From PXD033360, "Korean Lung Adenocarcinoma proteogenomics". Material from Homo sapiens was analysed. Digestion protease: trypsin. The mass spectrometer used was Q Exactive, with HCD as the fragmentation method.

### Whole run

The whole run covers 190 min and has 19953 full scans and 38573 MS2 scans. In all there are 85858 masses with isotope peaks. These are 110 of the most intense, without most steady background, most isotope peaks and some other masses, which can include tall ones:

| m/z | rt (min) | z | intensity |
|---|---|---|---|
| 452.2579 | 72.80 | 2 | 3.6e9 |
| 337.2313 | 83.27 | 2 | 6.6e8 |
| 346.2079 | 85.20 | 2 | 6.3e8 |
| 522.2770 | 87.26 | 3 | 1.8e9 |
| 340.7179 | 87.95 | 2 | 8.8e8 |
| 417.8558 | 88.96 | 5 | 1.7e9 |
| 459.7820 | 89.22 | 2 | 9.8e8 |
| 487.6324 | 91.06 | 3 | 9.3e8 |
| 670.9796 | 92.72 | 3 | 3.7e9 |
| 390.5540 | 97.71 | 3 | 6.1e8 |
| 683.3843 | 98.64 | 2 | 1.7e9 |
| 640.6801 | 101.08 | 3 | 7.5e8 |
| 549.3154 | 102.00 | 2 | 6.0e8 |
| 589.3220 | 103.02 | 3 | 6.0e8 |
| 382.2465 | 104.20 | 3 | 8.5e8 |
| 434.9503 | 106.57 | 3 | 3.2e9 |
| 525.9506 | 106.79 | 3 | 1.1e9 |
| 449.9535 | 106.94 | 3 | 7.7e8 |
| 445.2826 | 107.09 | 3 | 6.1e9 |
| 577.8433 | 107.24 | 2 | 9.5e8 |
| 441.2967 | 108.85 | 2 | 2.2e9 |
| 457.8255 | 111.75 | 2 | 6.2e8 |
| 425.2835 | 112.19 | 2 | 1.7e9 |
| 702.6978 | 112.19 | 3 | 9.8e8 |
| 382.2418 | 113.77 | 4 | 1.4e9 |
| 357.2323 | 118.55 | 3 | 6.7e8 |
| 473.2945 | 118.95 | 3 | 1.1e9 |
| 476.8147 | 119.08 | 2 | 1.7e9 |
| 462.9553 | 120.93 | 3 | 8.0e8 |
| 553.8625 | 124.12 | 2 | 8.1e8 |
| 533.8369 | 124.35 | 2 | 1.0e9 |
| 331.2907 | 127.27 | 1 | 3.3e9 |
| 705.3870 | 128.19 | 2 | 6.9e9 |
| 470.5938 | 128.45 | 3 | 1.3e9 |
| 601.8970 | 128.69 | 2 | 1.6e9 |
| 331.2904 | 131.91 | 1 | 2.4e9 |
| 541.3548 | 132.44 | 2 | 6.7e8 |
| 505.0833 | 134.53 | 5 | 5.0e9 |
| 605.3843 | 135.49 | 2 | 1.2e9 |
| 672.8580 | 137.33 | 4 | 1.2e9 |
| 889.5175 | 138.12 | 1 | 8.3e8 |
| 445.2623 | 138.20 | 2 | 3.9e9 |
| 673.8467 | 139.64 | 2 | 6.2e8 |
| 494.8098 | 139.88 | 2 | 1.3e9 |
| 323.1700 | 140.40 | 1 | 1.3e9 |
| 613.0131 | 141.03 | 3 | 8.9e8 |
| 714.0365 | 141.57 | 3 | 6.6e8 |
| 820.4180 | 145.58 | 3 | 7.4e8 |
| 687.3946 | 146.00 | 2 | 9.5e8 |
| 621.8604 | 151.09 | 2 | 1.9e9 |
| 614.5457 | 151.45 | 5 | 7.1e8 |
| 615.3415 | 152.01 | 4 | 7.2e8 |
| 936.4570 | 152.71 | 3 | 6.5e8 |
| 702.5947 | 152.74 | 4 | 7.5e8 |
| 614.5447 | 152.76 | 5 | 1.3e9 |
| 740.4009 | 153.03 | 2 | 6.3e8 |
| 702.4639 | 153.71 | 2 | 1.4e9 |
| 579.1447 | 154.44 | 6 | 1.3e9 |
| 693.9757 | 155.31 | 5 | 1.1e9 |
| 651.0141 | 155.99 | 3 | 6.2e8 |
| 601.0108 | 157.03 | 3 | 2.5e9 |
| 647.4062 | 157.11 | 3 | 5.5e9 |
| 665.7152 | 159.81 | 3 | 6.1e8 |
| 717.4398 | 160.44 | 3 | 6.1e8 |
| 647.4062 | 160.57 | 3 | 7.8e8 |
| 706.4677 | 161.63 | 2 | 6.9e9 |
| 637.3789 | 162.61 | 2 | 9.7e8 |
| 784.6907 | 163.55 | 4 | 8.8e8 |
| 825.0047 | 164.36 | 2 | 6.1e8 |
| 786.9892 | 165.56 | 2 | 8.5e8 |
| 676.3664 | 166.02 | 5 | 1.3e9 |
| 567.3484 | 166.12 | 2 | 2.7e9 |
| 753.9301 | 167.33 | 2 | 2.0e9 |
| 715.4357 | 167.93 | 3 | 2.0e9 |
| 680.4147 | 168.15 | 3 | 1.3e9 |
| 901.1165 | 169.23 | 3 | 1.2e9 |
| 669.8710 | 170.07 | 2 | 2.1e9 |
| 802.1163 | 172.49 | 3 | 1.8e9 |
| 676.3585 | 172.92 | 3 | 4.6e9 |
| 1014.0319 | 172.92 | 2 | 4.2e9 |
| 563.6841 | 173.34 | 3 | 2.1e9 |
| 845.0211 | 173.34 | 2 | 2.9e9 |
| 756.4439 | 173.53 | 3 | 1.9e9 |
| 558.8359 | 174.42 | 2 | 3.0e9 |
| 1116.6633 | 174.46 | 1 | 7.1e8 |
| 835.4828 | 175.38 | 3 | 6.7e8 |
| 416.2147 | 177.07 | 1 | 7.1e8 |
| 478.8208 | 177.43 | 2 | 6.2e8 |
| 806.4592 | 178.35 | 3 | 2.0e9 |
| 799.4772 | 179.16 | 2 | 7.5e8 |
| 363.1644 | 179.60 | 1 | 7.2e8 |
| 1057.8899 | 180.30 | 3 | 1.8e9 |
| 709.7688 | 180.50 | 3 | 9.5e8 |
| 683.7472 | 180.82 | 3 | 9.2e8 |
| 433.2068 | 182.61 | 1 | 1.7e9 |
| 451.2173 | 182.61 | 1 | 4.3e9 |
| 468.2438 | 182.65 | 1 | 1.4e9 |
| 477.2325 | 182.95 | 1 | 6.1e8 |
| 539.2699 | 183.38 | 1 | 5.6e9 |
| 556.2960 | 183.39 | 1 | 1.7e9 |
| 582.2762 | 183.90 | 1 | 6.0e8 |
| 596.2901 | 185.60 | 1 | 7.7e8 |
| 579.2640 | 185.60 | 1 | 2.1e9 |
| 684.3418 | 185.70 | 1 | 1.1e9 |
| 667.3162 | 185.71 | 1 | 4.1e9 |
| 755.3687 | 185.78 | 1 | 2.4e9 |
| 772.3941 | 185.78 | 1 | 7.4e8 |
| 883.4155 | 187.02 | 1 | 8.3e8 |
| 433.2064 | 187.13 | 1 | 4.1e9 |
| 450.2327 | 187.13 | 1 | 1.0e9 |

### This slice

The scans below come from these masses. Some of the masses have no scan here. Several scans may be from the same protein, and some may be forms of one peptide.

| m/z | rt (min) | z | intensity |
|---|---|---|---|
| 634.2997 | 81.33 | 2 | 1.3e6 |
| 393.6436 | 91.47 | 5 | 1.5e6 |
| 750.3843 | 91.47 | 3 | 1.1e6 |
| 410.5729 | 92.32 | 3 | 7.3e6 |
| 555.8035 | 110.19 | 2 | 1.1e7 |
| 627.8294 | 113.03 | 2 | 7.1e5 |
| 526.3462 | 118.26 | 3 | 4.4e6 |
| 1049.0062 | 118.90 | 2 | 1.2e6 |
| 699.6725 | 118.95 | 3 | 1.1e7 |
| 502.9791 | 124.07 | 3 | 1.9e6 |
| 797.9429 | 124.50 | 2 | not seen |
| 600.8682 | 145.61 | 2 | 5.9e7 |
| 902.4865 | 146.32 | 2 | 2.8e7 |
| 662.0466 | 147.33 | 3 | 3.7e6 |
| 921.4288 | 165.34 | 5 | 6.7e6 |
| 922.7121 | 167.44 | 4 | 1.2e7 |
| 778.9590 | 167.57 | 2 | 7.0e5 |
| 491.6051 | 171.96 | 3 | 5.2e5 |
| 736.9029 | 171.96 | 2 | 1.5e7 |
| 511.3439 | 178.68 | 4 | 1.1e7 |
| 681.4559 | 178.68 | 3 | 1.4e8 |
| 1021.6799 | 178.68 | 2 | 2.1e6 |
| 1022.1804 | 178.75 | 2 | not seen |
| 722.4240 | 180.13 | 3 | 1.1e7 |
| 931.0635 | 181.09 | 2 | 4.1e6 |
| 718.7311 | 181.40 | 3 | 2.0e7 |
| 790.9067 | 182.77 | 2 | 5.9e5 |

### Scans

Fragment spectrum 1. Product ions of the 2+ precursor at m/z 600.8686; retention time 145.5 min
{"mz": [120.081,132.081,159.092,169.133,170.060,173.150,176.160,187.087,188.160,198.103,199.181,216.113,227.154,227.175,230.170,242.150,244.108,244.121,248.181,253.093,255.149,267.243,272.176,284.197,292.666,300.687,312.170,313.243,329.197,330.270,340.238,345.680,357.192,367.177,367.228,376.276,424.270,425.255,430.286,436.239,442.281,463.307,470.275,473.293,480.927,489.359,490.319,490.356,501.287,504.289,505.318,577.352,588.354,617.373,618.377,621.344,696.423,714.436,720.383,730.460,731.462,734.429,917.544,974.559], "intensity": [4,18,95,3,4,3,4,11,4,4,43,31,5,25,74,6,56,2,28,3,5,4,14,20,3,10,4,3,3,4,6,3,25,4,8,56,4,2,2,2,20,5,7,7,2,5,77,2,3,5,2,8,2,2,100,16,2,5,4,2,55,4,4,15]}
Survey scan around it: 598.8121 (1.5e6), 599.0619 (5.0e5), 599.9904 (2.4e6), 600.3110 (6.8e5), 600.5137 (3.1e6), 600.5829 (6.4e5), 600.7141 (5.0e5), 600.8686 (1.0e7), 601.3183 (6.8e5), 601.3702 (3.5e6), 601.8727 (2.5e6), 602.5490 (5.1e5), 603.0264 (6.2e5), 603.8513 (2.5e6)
What each peak is:
- y3, 618.377
- imm(W), 159.092
- y2, 490.319
- tag ion, 230.170
- y1, 376.276
- int(GW), 244.108
- y4, 731.462
- a2, 199.181
- int(GW-28), 216.113
- b2, 227.175
- int(LGW), 357.192
- b3, 284.197
- a4, 442.281
- y6, 974.559
- y2-17, 473.293
- b4, 470.275
- int(IQ), 242.150
- y4-17, 714.436
- y5, 917.544
Candidate: LLGWIQNK[+229.1629]
Confidence: almost certain, 99%
Not ruled out: none found

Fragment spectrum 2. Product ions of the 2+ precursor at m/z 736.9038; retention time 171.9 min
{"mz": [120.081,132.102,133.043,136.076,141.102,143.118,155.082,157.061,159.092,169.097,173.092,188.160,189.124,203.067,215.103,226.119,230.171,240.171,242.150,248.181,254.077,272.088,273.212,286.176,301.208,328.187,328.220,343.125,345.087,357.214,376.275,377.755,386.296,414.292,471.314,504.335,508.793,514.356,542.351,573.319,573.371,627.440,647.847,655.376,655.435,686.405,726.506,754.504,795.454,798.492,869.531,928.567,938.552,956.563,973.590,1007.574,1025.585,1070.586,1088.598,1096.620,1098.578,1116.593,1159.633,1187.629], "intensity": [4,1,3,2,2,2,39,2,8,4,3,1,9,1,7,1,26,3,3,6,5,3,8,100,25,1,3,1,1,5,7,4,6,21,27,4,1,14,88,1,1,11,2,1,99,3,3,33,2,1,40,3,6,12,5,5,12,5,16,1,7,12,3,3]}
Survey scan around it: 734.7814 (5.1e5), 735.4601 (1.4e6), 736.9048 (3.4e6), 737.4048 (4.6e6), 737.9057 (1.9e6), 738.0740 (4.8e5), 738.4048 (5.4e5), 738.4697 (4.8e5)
What each peak is:
- y3, 286.176
- b5, 655.435
- b4, 542.351
- b7, 869.531
- int(PG), 155.082
- b6, 754.504
- b3, 471.314
- tag ion, 230.171
- b1, 301.208
- b2, 414.292
- a9, 1088.598
- a4, 514.356
- b9, 1116.593
- b8, 956.563
- a5, 627.440
- y2, 189.124
- a1, 273.212
- b9-18, 1098.578
- int(VD), 215.103
- b8-18, 938.552
- a2, 386.296
- y4, 357.214
- int(AP), 169.097
- a6, 726.506
- imm(C(cam)), 133.043
- int(LGA), 242.150
- a10, 1159.633
- b10, 1187.629
- a8, 928.567
- int(AP-28), 141.102
- int(LVD), 328.187
- int(APG), 226.119
- int(DS), 203.067
- y1, 132.102
Candidate: [+229.1629]-ALGALVDSC[+57.0215]APGL
Confidence: almost certain, 99%
Not ruled out: none found

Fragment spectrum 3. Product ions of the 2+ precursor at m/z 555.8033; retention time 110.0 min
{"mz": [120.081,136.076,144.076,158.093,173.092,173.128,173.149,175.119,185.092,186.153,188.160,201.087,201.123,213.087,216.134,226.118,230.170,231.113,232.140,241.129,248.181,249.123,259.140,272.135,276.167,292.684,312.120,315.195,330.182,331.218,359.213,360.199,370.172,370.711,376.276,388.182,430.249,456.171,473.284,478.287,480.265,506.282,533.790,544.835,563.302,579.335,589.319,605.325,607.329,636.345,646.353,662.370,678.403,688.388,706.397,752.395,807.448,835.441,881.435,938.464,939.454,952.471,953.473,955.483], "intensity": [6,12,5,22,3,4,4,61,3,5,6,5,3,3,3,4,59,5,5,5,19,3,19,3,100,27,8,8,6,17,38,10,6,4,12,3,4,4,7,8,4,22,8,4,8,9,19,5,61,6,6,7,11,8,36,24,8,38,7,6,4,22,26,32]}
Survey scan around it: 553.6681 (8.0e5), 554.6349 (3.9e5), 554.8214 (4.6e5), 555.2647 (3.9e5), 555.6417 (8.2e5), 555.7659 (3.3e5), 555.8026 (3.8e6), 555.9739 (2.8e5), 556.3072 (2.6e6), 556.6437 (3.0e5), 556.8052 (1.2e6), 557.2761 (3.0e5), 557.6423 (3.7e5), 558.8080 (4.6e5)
What each peak is:
- y2, 276.167
- b3, 607.329
- y1, 175.119
- tag ion, 230.170
- b1, 359.213
- b5, 835.441
- b4, 706.397
- y6, 752.395
- y1-17, 158.093
- b2, 506.282
- b3-18, 589.319
- y2-17, 259.140
- a1, 331.218
- a4, 678.403
- a3, 579.335
- a2, 478.287
- b4-18, 688.388
- a5, 807.448
- imm(F), 120.081
- y5, 605.325
- int(FT-18), 231.113
- int(TV-28), 173.128
- int(TV), 201.123
- int(FT), 249.123
- y3-17, 388.182
Candidate: [+229.1629]-EFTVETR
Confidence: almost certain, 99%
Not ruled out: none found

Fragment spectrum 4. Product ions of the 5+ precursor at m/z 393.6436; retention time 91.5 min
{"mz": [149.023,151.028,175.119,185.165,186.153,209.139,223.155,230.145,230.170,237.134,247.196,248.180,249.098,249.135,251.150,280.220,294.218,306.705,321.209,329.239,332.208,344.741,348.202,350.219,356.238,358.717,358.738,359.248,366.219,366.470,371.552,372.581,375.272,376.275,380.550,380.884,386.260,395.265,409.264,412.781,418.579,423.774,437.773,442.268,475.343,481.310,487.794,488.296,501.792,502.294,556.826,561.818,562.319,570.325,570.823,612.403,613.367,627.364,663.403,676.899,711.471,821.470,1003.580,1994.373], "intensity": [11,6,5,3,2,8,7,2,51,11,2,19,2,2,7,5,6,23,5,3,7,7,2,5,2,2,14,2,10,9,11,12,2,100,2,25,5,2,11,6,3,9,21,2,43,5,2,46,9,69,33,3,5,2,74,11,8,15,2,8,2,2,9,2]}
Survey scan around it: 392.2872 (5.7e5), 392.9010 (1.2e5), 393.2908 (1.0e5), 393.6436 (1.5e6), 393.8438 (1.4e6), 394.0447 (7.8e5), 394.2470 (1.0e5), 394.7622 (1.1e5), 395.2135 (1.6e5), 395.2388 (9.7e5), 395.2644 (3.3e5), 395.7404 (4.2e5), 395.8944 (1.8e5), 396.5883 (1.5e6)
What each peak is:
- y1, 376.275
- b6(2+), 570.823
- b5(2+), 502.294
- tag ion, 230.170
- y2, 475.343
- b6(3+), 380.884
- y3(2+), 306.705
- b4(2+), 437.773
- b7(2+), 627.364
- b2(2+), 358.738
- b3(2+), 409.264
- int(VH), 237.134
- y3, 612.403
- b5, 1003.580
- int(VH-28), 209.139
- b8(2+), 676.899
- int(HL), 251.150
- int(HL-28), 223.155
- b1(2+), 294.218
- y5(2+), 412.781
- int(HLV), 350.219
- y6(3+), 321.209
- y6(2+), 481.310
- b7(3+), 418.579
- b6-18(2+), 561.818
- y4(2+), 356.238
- y4, 711.471
- y1-17, 359.248
Candidate: [+229.1629]-K[+229.1629]ETGEHLVHVK[+229.1629]
Confidence: almost certain, 99%
Not ruled out: none found

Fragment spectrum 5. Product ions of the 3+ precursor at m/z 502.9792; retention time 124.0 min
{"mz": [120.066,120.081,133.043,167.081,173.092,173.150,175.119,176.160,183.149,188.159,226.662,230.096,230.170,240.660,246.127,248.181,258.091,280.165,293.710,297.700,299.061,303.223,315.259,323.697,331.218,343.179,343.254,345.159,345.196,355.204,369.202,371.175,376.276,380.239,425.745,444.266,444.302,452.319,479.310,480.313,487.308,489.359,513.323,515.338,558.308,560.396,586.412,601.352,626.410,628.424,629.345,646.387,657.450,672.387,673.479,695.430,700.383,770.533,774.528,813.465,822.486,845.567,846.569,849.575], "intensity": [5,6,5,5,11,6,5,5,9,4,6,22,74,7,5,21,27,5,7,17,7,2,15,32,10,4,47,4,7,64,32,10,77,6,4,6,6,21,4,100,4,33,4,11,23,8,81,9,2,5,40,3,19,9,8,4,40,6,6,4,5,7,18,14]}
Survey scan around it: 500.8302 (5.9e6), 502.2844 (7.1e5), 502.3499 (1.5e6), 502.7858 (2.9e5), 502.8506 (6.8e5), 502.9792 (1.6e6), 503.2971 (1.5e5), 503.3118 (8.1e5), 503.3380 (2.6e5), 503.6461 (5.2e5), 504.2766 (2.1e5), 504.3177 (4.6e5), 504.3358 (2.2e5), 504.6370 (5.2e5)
What each peak is:
- b2, 480.313
- y3, 586.412
- y1, 376.276
- tag ion, 230.170
- b1, 343.254
- y2, 489.359
- b4(2+), 369.202
- int(PC[+57.0215]), 258.091
- int(PC[+57.0215]-28), 230.096
- a2, 452.319
- y4, 657.450
- a1, 315.259
- int(PC[+57.0215]L), 371.175
- b2(2+), 240.660
- y3(2+), 293.710
- y5, 770.533
- imm(C(cam)), 133.043
- int(C[+57.0215]LA), 345.159
- b5(2+), 425.745
Candidate: [+229.1629]-LHPC[+57.0215]LAPIK[+229.1629]
Confidence: almost certain, 99%
Not ruled out: none found

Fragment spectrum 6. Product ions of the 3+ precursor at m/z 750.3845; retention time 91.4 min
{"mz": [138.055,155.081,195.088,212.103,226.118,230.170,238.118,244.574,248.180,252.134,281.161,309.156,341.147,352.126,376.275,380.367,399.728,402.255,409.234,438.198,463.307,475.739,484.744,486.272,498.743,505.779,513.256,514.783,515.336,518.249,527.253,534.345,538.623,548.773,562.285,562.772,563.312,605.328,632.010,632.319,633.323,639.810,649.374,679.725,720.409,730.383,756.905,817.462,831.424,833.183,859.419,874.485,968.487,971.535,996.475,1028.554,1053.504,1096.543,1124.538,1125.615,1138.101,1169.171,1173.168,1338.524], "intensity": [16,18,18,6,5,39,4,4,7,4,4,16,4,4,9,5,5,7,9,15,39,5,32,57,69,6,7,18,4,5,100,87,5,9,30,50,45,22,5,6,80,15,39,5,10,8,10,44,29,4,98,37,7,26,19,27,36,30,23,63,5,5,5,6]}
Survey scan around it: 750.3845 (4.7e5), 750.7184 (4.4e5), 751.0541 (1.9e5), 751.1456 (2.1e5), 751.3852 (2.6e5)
What each peak is:
- b8(2+), 527.253
- b6, 859.419
- y3, 534.345
- b4, 633.323
- b7(2+), 498.743
- y10, 1125.615
- y8(2+), 486.272
- b9(2+), 562.772
- y10(2+), 563.312
- y6, 817.462
- y2, 463.307
- tag ion, 230.170
- y4, 649.374
- y7, 874.485
- b8, 1053.504
- b3, 562.285
- a9, 1096.543
- a6, 831.424
- y9, 1028.554
- y8, 971.535
- b9, 1124.538
- a4, 605.328
- b7, 996.475
- int(PG), 155.081
- int(HG), 195.088
- y9(2+), 514.783
- int(PGPG), 309.156
- int(PGPAD), 438.198
- b11(2+), 639.810
- y5, 720.409
- y1, 376.275
- y6(2+), 409.234
- b5, 730.383
- b2, 402.255
- a7, 968.487
- y9-18(2+), 505.779
- int(GPG), 212.103
- b8-18(2+), 518.249
- int(GAP), 226.118
- int(GPAD), 341.147
- int(PGP), 252.134
Candidate: [+229.1629]-ATC[+57.0215]APQ[+0.9840]HGAPGPGPADASK[+229.1629]
Confidence: almost certain, 98%
Not ruled out: none found

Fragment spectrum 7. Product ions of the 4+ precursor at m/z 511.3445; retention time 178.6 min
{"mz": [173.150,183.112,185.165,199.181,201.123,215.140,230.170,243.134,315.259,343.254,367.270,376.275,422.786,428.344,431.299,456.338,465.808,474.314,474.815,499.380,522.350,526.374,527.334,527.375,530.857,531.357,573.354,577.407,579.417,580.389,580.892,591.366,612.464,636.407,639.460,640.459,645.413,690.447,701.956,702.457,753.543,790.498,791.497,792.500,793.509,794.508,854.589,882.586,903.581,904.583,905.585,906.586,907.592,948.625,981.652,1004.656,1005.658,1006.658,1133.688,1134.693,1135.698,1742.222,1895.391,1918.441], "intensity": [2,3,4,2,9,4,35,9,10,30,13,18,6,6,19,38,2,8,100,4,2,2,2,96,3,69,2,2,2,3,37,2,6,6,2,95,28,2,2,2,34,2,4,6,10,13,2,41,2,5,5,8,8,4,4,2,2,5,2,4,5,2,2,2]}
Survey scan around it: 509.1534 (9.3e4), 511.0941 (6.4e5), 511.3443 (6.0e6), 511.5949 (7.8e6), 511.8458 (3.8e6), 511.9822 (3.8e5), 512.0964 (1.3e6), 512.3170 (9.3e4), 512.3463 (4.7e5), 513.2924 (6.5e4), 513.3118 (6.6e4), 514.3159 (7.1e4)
What each peak is:
- y4(2+), 474.815
- b3, 527.375
- b4, 640.459
- y5(2+), 531.357
- b6, 882.586
- b2, 456.338
- y6(2+), 580.892
- tag ion, 230.170
- b5, 753.543
- b1, 343.254
- y7(2+), 645.413
- y3(2+), 431.299
- y1, 376.275
- y2(2+), 367.270
- a1, 315.259
- int(LE), 243.134
- int(LS), 201.123
- a4, 612.464
- y7-18(2+), 636.407
- a2, 428.344
- y3-17(2+), 422.786
- b7, 981.652
- a3, 499.380
- int(LE-28), 215.140
- y4, 948.625
- int(LS-18), 183.112
- y8(2+) M+1, 702.457
- y4-18(2+), 465.808
- y5-18(2+), 522.350
- int(SQK[+229.1629]), 573.354
- y8(2+), 701.956
- a6, 854.589
Candidate: [+229.1629]-LIALLEVLSQK[+229.1629]K[+229.1629]
Confidence: almost certain, 99%
Not ruled out: none found

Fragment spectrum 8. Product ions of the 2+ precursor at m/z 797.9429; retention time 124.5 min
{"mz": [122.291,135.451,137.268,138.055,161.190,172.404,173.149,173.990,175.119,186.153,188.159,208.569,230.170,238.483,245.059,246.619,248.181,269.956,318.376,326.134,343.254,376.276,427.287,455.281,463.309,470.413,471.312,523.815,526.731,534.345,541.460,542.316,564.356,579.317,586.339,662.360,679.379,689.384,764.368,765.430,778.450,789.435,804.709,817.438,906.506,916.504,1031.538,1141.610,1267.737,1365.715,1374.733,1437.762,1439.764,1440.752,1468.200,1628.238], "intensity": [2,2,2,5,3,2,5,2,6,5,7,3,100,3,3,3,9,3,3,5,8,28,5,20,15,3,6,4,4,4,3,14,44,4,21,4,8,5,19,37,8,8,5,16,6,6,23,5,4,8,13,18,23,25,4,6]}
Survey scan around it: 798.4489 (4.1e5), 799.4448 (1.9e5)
What each peak is:
- tag ion, 230.170
- y3, 564.356
- y1, 376.276
- b7, 1031.538
- b2, 455.281
- b5, 817.438
- y2, 463.309
- b3, 542.316
- y4, 679.379
- y5, 778.450
- prec-17(2+), 789.435
- b6, 916.504
- y6, 906.506
- b4, 689.384
- a2, 427.287
- y4-17, 662.360
Candidate: [+229.1629]-PQSFQVDTSK[+229.1629]
Confidence: almost certain, 99%
Not ruled out: none found

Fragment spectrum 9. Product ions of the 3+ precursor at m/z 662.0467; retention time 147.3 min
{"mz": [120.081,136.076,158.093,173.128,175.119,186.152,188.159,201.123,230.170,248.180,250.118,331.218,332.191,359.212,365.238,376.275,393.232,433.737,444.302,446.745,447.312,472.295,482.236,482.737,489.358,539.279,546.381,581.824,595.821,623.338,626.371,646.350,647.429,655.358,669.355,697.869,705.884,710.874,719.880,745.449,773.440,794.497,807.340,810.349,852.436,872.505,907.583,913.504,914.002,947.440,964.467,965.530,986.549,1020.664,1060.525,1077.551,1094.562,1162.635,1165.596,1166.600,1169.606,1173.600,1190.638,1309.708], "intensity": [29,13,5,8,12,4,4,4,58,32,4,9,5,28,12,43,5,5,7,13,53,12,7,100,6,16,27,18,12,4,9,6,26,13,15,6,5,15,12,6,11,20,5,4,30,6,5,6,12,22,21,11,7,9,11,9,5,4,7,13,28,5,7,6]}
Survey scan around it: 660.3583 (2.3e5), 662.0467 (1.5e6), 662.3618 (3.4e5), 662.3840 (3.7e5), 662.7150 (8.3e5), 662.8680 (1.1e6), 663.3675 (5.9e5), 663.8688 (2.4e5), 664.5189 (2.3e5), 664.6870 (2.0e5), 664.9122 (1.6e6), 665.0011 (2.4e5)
What each peak is:
- b6(2+), 482.737
- tag ion, 230.170
- y2, 447.312
- y1, 376.275
- imm(F), 120.081
- y3, 546.381
- y4, 647.429
- b6-17, 947.440
- b6, 964.467
- y5, 794.497
- b7(2+), 539.279
- b10-18(2+), 710.874
- b9(2+), 669.355
- imm(Y), 136.076
- b8(2+), 595.821
- a1, 365.238
- b10(2+), 719.880
- b7-17, 1060.525
- y7, 1020.664
- b7, 1077.551
- int(TV-28), 173.128
- b8, 1190.638
- b3-17, 646.350
- y6, 907.583
- b8-17, 1173.600
- b1, 393.232
- b3(2+), 332.191
- a8, 1162.635
- int(TV), 201.123
Candidate: [+229.1629]-YNREGDLLFTVAK[+229.1629]
Confidence: almost certain, 99%
Not ruled out: none found

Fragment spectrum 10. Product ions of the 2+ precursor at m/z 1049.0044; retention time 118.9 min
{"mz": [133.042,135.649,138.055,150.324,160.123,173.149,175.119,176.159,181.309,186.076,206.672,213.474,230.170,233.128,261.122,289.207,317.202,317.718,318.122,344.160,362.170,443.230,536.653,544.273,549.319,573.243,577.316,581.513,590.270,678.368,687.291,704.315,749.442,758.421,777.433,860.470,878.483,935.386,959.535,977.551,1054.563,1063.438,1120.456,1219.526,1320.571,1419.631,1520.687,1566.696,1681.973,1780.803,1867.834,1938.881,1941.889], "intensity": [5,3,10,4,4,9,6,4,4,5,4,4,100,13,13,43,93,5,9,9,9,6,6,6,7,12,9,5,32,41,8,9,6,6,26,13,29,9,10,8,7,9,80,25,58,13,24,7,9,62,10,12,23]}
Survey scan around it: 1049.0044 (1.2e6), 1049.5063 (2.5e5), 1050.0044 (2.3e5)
What each peak is:
- tag ion, 230.170
- b1, 317.202
- y10, 1120.456
- y16, 1780.803
- y12, 1320.571
- a1, 289.207
- b4, 678.368
- y5, 590.270
- b6, 878.483
- b5, 777.433
- y11, 1219.526
- y14, 1520.687
- int(PY), 261.122
- int(PY-28), 233.128
- b6-18, 860.470
- y13, 1419.631
- y5-17, 573.243
- b7-18, 959.535
- int(PYT-18), 344.160
- y2-17, 318.122
- y6, 704.315
- y8, 935.386
- y9, 1063.438
- b3, 577.316
- int(PYT), 362.170
- y6-17, 687.291
- b7, 977.551
- a3, 549.319
- y1, 175.119
- a5, 749.442
- imm(C(cam)), 133.042
Candidate: [+229.1629]-SPYTVTVGQAC[+57.0215]NPSAC[+57.0215]R
Confidence: almost certain, 99%
Not ruled out: none found

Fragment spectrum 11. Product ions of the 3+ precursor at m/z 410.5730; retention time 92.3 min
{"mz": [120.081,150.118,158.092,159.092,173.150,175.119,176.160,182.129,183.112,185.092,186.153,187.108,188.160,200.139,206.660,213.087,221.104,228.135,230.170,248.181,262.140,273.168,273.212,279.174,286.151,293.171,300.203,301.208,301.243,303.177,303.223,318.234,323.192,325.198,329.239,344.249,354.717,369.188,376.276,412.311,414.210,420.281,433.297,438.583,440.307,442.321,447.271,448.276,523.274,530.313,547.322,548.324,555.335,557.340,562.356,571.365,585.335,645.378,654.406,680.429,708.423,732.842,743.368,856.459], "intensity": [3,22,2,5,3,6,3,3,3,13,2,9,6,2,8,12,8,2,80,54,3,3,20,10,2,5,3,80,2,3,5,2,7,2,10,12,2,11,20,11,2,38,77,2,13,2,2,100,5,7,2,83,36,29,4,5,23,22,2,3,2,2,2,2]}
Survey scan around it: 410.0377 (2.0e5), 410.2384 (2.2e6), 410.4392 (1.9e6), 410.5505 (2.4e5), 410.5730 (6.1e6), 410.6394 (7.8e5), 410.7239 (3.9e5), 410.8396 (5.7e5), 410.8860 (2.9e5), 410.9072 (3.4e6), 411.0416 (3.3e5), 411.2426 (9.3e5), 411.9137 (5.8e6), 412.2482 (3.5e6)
What each peak is:
- b2, 448.276
- y3, 548.324
- tag ion, 230.170
- b1, 301.208
- y2, 433.297
- a2, 420.281
- a3, 557.340
- b3, 585.335
- y4, 645.378
- y1, 376.276
- a1, 273.212
- int(PD-28), 185.092
- int(PD), 213.087
- y4(2+), 323.192
- y3-18, 530.313
- b3(2+), 293.171
- imm(F), 120.081
Candidate: [+229.1629]-AFHPDGK[+229.1629]
Confidence: almost certain, 99%
Not ruled out: none found

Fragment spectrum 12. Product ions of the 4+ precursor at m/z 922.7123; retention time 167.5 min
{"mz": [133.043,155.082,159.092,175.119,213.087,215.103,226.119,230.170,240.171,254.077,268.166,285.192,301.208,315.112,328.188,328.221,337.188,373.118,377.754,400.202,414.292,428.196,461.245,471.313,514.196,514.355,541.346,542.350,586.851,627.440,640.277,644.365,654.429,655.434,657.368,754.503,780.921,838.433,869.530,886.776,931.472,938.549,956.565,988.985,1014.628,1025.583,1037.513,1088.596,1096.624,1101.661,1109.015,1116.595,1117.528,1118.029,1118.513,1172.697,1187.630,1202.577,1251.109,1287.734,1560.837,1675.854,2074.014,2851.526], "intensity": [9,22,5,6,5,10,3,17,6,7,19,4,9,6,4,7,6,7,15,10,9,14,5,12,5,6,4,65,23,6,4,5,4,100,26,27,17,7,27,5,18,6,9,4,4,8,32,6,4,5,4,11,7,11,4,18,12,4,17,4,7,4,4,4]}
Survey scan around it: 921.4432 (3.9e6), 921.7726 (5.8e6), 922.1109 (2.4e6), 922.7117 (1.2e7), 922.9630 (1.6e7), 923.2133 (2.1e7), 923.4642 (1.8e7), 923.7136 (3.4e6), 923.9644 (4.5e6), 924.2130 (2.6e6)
Relative to scan 2, this peptide measures about 2215.03 Da heavier. Recurring here: that scan's b3, b4, b5, b6, b7, b8, b9 and b10.
What each peak is:
- b5, 655.434
- b4, 542.350
- y16(2+), 1037.513
- b6, 754.503
- b7, 869.530
- y6, 657.368
- y9(2+), 586.851
- int(PG), 155.082
- int(PGL), 268.166
- y9, 1172.697
- y14(2+), 931.472
- y20(2+), 1251.109
- y12(2+), 780.921
- tag ion, 230.170
- int(PGLC[+57.0215]), 428.196
- b3, 471.313
- b10, 1187.630
- y17(2+) M+1, 1118.029
- b9, 1116.595
- int(VD), 215.103
- b8, 956.565
- b1, 301.208
- b2, 414.292
- imm(C(cam)), 133.043
- y12, 1560.837
- y13(2+), 838.433
- y17(2+), 1117.528
- int(C[+57.0215]PD), 373.118
- b8-18, 938.549
- a9, 1088.596
- a4, 514.355
- y1, 175.119
- a5, 627.440
- y4, 461.245
- int(PDWD), 514.196
- y8, 1101.661
- imm(W), 159.092
- y10(2+), 644.365
- int(PD), 213.087
- y10, 1287.734
- y19(2+), 1202.577
- y13, 1675.854
- int(PGLC[+57.0215]PD), 640.277
- y15(2+), 988.985
- y17-17(2+), 1109.015
- int(LVD), 328.188
- y16, 2074.014
- y7, 1014.628
- int(APG), 226.119
Candidate: [+229.1629]-ALGALVDSC[+57.0215]APGLC[+57.0215]PDWDSWDASK[+229.1629]PVTNAR
Confidence: almost certain, 99%
Not ruled out: none found

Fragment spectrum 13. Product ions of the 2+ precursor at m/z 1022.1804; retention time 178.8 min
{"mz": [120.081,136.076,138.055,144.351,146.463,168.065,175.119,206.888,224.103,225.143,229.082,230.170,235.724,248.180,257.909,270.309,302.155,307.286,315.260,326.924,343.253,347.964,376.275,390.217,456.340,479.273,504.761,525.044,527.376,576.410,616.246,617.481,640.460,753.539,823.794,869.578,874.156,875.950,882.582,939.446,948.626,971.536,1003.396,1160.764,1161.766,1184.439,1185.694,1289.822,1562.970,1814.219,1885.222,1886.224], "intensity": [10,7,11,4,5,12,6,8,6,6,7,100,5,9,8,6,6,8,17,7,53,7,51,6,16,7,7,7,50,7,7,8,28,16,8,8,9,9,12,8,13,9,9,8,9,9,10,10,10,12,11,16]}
What each peak is:
- tag ion, 230.170
- b1, 343.253
- y1, 376.275
- b3, 527.376
- b4, 640.460
- a1, 315.260
- b5, 753.539
- b2, 456.340
- y4, 948.626
- b6, 882.582
- y7, 1289.822
- y6 M+1, 1161.766
- y6, 1160.764
Candidate: [+229.1629]-LIALLEVLSQK[+229.1629]K[+229.1629] via the M+1 peak
Confidence: almost certain, 99%
Not ruled out: none found

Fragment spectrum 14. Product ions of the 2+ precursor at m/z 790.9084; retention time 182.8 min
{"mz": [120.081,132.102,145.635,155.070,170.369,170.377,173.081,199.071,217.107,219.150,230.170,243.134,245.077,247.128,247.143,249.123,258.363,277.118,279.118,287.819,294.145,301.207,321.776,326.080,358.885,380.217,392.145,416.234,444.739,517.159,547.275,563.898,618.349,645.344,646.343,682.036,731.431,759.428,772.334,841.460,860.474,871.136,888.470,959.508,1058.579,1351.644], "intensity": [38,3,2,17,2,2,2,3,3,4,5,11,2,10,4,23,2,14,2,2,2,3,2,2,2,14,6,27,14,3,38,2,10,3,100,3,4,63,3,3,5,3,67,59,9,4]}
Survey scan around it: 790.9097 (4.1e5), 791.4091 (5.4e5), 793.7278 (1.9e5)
What each peak is:
- b4, 646.343
- b6, 888.470
- b5, 759.428
- b7, 959.508
- imm(F), 120.081
- b3, 547.275
- b2, 416.234
- int(FE-28), 249.123
- int(FE), 277.118
- int(IE), 243.134
- a4, 618.349
- y2, 247.128
- b8, 1058.579
- int(FED), 392.145
- tag ion, 230.170
- a6, 860.474
- a5, 731.431
- int(VF-28), 219.150
- int(VF), 247.143
- y1, 132.102
- b1, 301.207
- int(ED), 245.077
Candidate: [+229.1629]-ADMVIEAVFEDL
Confidence: almost certain, 99%
Not ruled out: none found

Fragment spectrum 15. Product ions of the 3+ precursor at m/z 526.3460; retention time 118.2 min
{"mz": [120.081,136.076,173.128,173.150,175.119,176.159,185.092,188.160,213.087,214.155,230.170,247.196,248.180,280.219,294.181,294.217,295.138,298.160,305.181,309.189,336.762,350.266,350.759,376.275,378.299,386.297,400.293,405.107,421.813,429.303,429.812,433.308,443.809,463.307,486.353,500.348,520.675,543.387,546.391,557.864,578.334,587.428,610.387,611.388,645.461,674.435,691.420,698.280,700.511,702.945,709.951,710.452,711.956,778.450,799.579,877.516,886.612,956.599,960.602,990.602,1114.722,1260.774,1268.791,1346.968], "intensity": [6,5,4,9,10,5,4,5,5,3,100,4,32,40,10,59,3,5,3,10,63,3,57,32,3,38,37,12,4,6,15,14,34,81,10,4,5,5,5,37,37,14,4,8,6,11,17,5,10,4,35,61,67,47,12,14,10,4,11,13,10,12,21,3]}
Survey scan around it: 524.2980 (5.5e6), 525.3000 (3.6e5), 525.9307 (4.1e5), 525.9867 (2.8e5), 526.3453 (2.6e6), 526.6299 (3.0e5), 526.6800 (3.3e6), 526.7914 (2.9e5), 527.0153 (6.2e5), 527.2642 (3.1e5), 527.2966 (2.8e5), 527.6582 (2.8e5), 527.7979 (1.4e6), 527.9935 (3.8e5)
What each peak is:
- tag ion, 230.170
- y2, 463.307
- b1(2+), 294.217
- b2(2+), 350.759
- y5, 778.450
- b6(2+), 557.864
- y3, 578.334
- b3(2+), 400.293
- b4(2+), 443.809
- y1, 376.275
- y4, 691.420
- y6, 877.516
- b1, 587.428
- y7, 990.602
- b3, 799.579
- b6, 1114.722
- b4, 886.612
- b2, 700.511
- prec-17(3+), 520.675
- b5(2+), 500.348
Candidate: [+229.1629]-K[+229.1629]LVSIDSK[+229.1629]
Confidence: almost certain, 99%
Not ruled out: none found

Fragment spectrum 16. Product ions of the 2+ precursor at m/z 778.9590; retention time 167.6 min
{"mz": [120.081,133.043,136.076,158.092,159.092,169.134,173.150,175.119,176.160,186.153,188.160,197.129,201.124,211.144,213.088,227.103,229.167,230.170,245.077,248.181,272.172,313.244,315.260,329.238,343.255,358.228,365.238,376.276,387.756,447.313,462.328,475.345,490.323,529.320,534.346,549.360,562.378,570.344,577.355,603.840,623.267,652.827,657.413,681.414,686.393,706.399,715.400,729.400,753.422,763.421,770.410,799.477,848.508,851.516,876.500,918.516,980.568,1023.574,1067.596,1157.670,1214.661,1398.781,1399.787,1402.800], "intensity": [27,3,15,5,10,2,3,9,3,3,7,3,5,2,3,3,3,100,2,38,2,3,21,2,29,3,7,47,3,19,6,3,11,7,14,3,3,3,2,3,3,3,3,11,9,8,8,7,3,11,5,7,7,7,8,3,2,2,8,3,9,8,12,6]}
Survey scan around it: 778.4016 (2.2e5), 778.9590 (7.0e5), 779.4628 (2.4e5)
What each peak is:
- tag ion, 230.170
- y1, 376.276
- b1, 343.255
- imm(F), 120.081
- a1, 315.260
- y2, 447.313
- y3, 534.346
- y4, 681.414
- b2, 490.323
- b5, 763.421
- y9, 1214.661
- b4, 706.399
- y8, 1067.596
- b6, 876.500
- a6, 848.508
- y6, 851.516
- a2, 462.328
- a3, 549.360
- y7, 980.568
- b7, 1023.574
- b3, 577.355
Candidate: [+229.1629]-LFSEGLFSAK[+229.1629]
Confidence: almost certain, 99%
Not ruled out: none found

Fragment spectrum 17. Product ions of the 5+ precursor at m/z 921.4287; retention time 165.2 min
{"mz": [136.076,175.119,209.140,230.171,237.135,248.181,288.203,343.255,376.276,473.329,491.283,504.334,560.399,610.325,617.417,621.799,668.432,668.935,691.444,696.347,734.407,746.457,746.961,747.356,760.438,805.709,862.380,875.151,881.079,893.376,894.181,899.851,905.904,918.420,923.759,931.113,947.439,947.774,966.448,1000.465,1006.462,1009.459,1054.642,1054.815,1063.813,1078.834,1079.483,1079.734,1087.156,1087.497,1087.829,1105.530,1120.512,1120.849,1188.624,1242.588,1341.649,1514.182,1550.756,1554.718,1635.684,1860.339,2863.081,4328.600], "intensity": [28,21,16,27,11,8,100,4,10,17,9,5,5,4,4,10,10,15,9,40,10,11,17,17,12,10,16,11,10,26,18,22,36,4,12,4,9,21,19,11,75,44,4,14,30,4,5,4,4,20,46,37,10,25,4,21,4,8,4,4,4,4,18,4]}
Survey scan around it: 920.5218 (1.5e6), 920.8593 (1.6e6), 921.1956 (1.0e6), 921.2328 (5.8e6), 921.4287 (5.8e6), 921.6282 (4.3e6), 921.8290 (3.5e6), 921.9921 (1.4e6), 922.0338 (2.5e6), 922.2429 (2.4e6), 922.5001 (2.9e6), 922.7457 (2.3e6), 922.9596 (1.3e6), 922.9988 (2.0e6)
What each peak is:
- y2, 288.203
- y8, 1006.462
- b24(3+) M+1, 1087.829
- b22(3+), 1009.459
- b8(2+), 696.347
- y9, 1105.530
- b12(2+), 905.904
- b23(3+), 1063.813
- imm(Y), 136.076
- tag ion, 230.171
- y7, 893.376
- b25(3+) M+1, 1120.849
- y10, 1242.588
- y1, 175.119
- b20(3+) M+1, 947.774
- b24(3+), 1087.497
- b21(3+), 966.448
- b4, 747.356
- b5, 862.380
- int(VH-28), 209.140
- b19(3+), 923.759
- int(VH), 237.135
- y10(2+), 621.799
- b25(3+), 1120.512
- b16(3+), 805.709
- b20(3+), 947.439
- y23(3+), 931.113
- y11, 1341.649
- b1, 343.255
- b6(2+), 610.325
Candidate: [+229.1629]-IEC[+57.0215]DDK[+229.1629]GDGSC[+57.0215]DVRYWPQEAGEYAVHVLC[+57.0215]NSEDIR via the M+2 peak
Confidence: about even, 55%
Not ruled out: [+229.1629]-IEC[+57.0215]DDK[+229.1629]GDGSC[+57.0215]DVRYWPQ[+0.9840]EAGEYAVHVLC[+57.0215]NSEDIR via the M+1 peak - about even, 45%
Deamidation and a 13C precursor both add about 1 Da.

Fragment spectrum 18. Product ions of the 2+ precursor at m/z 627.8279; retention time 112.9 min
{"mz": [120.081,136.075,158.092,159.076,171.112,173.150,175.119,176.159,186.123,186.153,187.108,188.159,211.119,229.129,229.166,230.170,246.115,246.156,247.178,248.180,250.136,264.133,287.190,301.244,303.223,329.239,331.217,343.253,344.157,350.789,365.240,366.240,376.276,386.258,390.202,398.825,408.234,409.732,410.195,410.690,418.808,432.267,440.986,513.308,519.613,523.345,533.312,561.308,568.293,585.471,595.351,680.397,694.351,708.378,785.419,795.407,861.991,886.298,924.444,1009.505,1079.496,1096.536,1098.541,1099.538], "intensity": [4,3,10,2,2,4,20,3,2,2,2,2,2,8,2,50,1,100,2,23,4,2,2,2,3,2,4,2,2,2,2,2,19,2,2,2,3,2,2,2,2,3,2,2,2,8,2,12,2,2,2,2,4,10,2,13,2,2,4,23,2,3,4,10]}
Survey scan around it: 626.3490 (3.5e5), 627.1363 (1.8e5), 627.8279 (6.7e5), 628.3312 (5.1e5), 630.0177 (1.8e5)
What each peak is:
- y2, 246.156
- tag ion, 230.170
- b7, 1009.505
- y1, 175.119
- b5, 795.407
- b3, 561.308
- y1-17, 158.092
- b4, 708.378
- y2-17, 229.129
- b1, 331.217
- y8, 924.444
- imm(F), 120.081
- y6, 694.351
- a1, 303.223
- b2, 432.267
- int(SV), 187.108
- a3, 533.312
- y3-17, 344.157
Candidate: [+229.1629]-TTEFSVDAR
Confidence: almost certain, 99%
Not ruled out: none found

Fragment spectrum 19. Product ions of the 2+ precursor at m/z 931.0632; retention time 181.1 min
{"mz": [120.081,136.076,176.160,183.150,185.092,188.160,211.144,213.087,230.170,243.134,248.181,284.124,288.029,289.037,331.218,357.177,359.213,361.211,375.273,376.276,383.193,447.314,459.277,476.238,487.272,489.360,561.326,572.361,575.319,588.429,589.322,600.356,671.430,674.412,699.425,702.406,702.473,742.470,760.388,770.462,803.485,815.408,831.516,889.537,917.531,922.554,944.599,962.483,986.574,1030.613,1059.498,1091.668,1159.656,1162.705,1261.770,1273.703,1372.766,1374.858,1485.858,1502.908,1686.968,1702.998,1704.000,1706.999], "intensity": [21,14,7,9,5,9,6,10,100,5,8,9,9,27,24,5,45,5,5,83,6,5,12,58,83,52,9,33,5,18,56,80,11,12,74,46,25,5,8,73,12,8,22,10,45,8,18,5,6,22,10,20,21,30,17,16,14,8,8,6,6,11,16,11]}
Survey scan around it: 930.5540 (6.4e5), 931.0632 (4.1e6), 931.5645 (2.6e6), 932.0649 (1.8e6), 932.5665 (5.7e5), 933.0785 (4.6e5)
What each peak is:
- tag ion, 230.170
- y1, 376.276
- b2, 487.272
- b3, 600.356
- b4, 699.425
- b5, 770.462
- y2, 489.360
- b1, 359.213
- b6, 917.531
- a3, 572.361
- y8, 1162.705
- y4, 702.473
- a1, 331.218
- y5, 831.516
- b7, 1030.613
- b8, 1159.656
- imm(F), 120.081
- y7, 1091.668
- y6, 944.599
- y3, 588.429
- y9, 1261.770
- b9, 1273.703
- b10, 1372.766
- a2, 459.277
- a4, 671.430
- a6, 889.537
- y10, 1374.858
- prec-17(2+), 922.554
- b11, 1485.858
- y11, 1502.908
- int(LE), 243.134
- int(LEN), 357.177
- a5, 742.470
Candidate: [+229.1629]-EQLVAFLENVLK[+229.1629]
Confidence: almost certain, 99%
Not ruled out: none found

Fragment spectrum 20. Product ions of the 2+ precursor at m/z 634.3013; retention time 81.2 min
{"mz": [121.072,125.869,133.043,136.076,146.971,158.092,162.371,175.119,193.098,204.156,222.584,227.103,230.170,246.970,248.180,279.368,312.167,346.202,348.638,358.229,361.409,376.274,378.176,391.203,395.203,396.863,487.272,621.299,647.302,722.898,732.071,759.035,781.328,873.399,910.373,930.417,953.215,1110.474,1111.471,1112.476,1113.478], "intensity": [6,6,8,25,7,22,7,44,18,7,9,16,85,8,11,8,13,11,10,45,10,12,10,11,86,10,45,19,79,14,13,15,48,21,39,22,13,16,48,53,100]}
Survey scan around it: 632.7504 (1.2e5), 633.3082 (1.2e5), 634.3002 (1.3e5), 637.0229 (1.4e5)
What each peak is:
- y3, 395.203
- tag ion, 230.170
- b3, 647.302
- y6, 781.328
- b2, 487.272
- b1, 358.229
- y1, 175.119
- y7, 910.373
- imm(Y), 136.076
- y1-17, 158.092
- b6, 930.417
- b5, 873.399
- y5, 621.299
- int(PE), 227.103
- y3-17, 378.176
- imm(C(cam)), 133.043
Candidate: [+229.1629]-QEC[+57.0215]PEGYR
Confidence: almost certain, 99%
Not ruled out: none found

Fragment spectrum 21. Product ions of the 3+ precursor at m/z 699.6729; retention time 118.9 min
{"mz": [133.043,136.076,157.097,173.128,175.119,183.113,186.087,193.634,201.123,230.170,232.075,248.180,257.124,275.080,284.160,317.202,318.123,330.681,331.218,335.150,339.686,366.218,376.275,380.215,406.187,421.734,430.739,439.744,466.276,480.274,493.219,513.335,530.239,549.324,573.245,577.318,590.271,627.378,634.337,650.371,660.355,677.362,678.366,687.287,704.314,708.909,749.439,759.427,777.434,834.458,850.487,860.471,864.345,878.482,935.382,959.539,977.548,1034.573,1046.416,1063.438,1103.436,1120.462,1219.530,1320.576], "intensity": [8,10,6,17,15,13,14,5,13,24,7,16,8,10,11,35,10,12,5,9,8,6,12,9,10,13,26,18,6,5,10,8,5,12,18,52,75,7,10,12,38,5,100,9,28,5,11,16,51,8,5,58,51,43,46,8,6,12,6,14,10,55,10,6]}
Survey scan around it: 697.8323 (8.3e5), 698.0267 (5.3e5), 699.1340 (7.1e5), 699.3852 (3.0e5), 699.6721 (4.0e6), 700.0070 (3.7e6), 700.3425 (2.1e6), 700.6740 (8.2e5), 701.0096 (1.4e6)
Same neutral mass as scan 10, at another charge and at about the same time. Recurring here: scan 10's y1, y5, y6, y8, y9, y10, y11 and y12.
What each peak is:
- b4, 678.366
- y5, 590.271
- b6-18, 860.471
- y10, 1120.462
- b3, 577.318
- b5, 777.434
- y7, 864.345
- y8, 935.382
- b6, 878.482
- b4-18, 660.355
- b1, 317.202
- y6, 704.314
- tag ion, 230.170
- y5-17, 573.245
- int(TV-28), 173.128
- b5-18, 759.427
- y1, 175.119
- int(GQ), 186.087
- y9, 1063.438
- int(TV), 201.123
- int(TV-18), 183.113
- a3, 549.324
- a4, 650.371
- b8, 1034.573
- a5, 749.439
- y3, 406.187
- y11, 1219.530
- y4, 493.219
- y2-17, 318.123
- y10-17, 1103.436
- imm(Y), 136.076
- int(C[+57.0215]N), 275.080
- y6-17, 687.287
- y2, 335.150
- int(GQA), 257.124
- b7-18, 959.539
- imm(C(cam)), 133.043
- int(AC[+57.0215]), 232.075
- b7, 977.548
- y12, 1320.576
- int(VG), 157.097
- y9-17, 1046.416
- a6, 850.487
Candidate: [+229.1629]-SPYTVTVGQAC[+57.0215]NPSAC[+57.0215]R
Confidence: almost certain, 99%
Not ruled out: none found

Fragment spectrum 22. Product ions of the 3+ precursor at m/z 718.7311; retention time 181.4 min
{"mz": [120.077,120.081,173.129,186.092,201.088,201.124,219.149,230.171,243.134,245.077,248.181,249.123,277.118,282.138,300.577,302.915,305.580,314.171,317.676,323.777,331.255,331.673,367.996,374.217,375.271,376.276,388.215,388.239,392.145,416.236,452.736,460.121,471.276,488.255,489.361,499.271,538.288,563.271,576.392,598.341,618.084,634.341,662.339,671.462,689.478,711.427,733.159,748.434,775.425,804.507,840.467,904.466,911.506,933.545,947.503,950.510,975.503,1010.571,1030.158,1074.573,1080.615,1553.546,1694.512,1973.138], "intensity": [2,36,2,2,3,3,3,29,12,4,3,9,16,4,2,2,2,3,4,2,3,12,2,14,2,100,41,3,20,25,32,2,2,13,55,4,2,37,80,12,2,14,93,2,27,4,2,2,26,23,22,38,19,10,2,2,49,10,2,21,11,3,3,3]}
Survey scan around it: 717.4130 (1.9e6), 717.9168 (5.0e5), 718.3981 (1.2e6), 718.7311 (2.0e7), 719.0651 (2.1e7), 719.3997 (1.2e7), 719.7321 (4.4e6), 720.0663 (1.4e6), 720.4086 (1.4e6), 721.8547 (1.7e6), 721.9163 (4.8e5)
What each peak is:
- y1, 376.276
- b4, 662.339
- y3, 576.392
- y2, 489.361
- b7, 975.503
- b6, 904.466
- b3, 563.271
- imm(F), 120.081
- tag ion, 230.171
- y4, 689.478
- b5, 775.425
- b2, 416.236
- y5, 804.507
- b6-64, 840.467
- b8, 1074.573
- int(FED), 392.145
- b7-64, 911.506
- int(FE), 277.118
- a4, 634.341
- b4-64, 598.341
- int(IE), 243.134
- y7, 1080.615
- b8-64, 1010.571
- y6, 933.545
- int(FE-28), 249.123
- int(ED), 245.077
- b5-64, 711.427
- b3-64, 499.271
- a2, 388.239
- int(EA), 201.088
- int(LS), 201.124
- int(IEA), 314.171
- y4-18, 671.462
- a7, 947.503
- int(LS-28), 173.129
Candidate: [+229.1629]-ADM[+15.9949]VIEAVFEDLSLK[+229.1629]
Confidence: almost certain, 99%
Not ruled out: none found

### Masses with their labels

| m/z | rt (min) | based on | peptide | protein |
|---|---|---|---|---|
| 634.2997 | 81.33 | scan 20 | [+229.1629]-QEC[+57.0215]PEGYR | FLNA |
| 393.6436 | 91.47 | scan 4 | [+229.1629]-K[+229.1629]ETGEHLVHVK[+229.1629] | FLNA |
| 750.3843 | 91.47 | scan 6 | [+229.1629]-ATC[+57.0215]APQ[+0.9840]HGAPGPGPADASK[+229.1629] | FLNA |
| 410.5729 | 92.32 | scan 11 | [+229.1629]-AFHPDGK[+229.1629] | EIF3I |
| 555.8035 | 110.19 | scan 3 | [+229.1629]-EFTVETR | FLNA |
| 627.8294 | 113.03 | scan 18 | [+229.1629]-TTEFSVDAR | FLNA |
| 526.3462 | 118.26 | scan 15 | [+229.1629]-K[+229.1629]LVSIDSK[+229.1629] | FLNA (or a close relative) |
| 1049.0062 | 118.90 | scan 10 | [+229.1629]-SPYTVTVGQAC[+57.0215]NPSAC[+57.0215]R | FLNA |
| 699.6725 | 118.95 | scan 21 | [+229.1629]-SPYTVTVGQAC[+57.0215]NPSAC[+57.0215]R | FLNA |
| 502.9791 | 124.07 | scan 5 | [+229.1629]-LHPC[+57.0215]LAPIK[+229.1629] | POLG2 |
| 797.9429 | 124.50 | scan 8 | [+229.1629]-PQSFQVDTSK[+229.1629] | FLNA |
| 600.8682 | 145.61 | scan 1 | LLGWIQNK[+229.1629] | FLNA (or a close relative) |
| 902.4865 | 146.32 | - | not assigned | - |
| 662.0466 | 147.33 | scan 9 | [+229.1629]-YNREGDLLFTVAK[+229.1629] | EIF3I |
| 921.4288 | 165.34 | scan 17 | [+229.1629]-IEC[+57.0215]DDK[+229.1629]GDGSC[+57.0215]DVRYWPQEAGEYAVHVLC[+57.0215]NSEDIR via the M+2 peak (uncertain) | FLNA |
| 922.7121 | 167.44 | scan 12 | [+229.1629]-ALGALVDSC[+57.0215]APGLC[+57.0215]PDWDSWDASK[+229.1629]PVTNAR | FLNA |
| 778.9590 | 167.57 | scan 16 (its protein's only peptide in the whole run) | [+229.1629]-LFSEGLFSAK[+229.1629] | GAPVD1 (rests on one peptide) |
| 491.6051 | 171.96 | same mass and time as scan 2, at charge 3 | [+229.1629]-ALGALVDSC[+57.0215]APGL | FLNA (or a close relative) |
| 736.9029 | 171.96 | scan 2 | [+229.1629]-ALGALVDSC[+57.0215]APGL | FLNA (or a close relative) |
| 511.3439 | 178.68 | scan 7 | [+229.1629]-LIALLEVLSQK[+229.1629]K[+229.1629] | FLNA |
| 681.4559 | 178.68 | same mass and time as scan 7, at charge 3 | [+229.1629]-LIALLEVLSQK[+229.1629]K[+229.1629] | FLNA |
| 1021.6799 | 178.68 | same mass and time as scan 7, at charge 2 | [+229.1629]-LIALLEVLSQK[+229.1629]K[+229.1629] | FLNA |
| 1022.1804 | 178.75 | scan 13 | [+229.1629]-LIALLEVLSQK[+229.1629]K[+229.1629] via the M+1 peak | FLNA |
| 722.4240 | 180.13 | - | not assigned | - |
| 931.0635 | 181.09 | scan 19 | [+229.1629]-EQLVAFLENVLK[+229.1629] | POLG2 |
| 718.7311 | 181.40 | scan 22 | [+229.1629]-ADM[+15.9949]VIEAVFEDLSLK[+229.1629] | HADHA |
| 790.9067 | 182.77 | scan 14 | [+229.1629]-ADMVIEAVFEDL | HADHA |

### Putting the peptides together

- Scans 1, 2, 3, 4, 6, 7, 8, 10, 12, 13, 15, 17, 18, 20 and 21: 13 peptides of Filamin-A (FLNA, P21333). These scans cover residues 77-88, 120-127, 172-179, 197-226, 303-309, 468-484, 621-655, 1275-1283, 1468-1477, 2014-2024, 2477-2484 and 2541-2559 of its 2647 residues. 3 of the peptides could also come from a close relative.
- Scans 5 and 19: 2 peptides of DNA polymerase subunit gamma-2 (POLG2, Q9UHN1). These scans cover residues 165-176 and 374-382 of its 485 residues.
- Scans 9 and 11: 2 peptides of Eukaryotic translation initiation factor 3 subunit I (EIF3I, Q13347). These scans cover residues 18-30 and 292-298 of its 325 residues.
- Scans 14 and 22: 2 peptides of Trifunctional enzyme subunit alpha, mitochondrial (HADHA, P40939). These scans cover residues 441-455 of its 763 residues.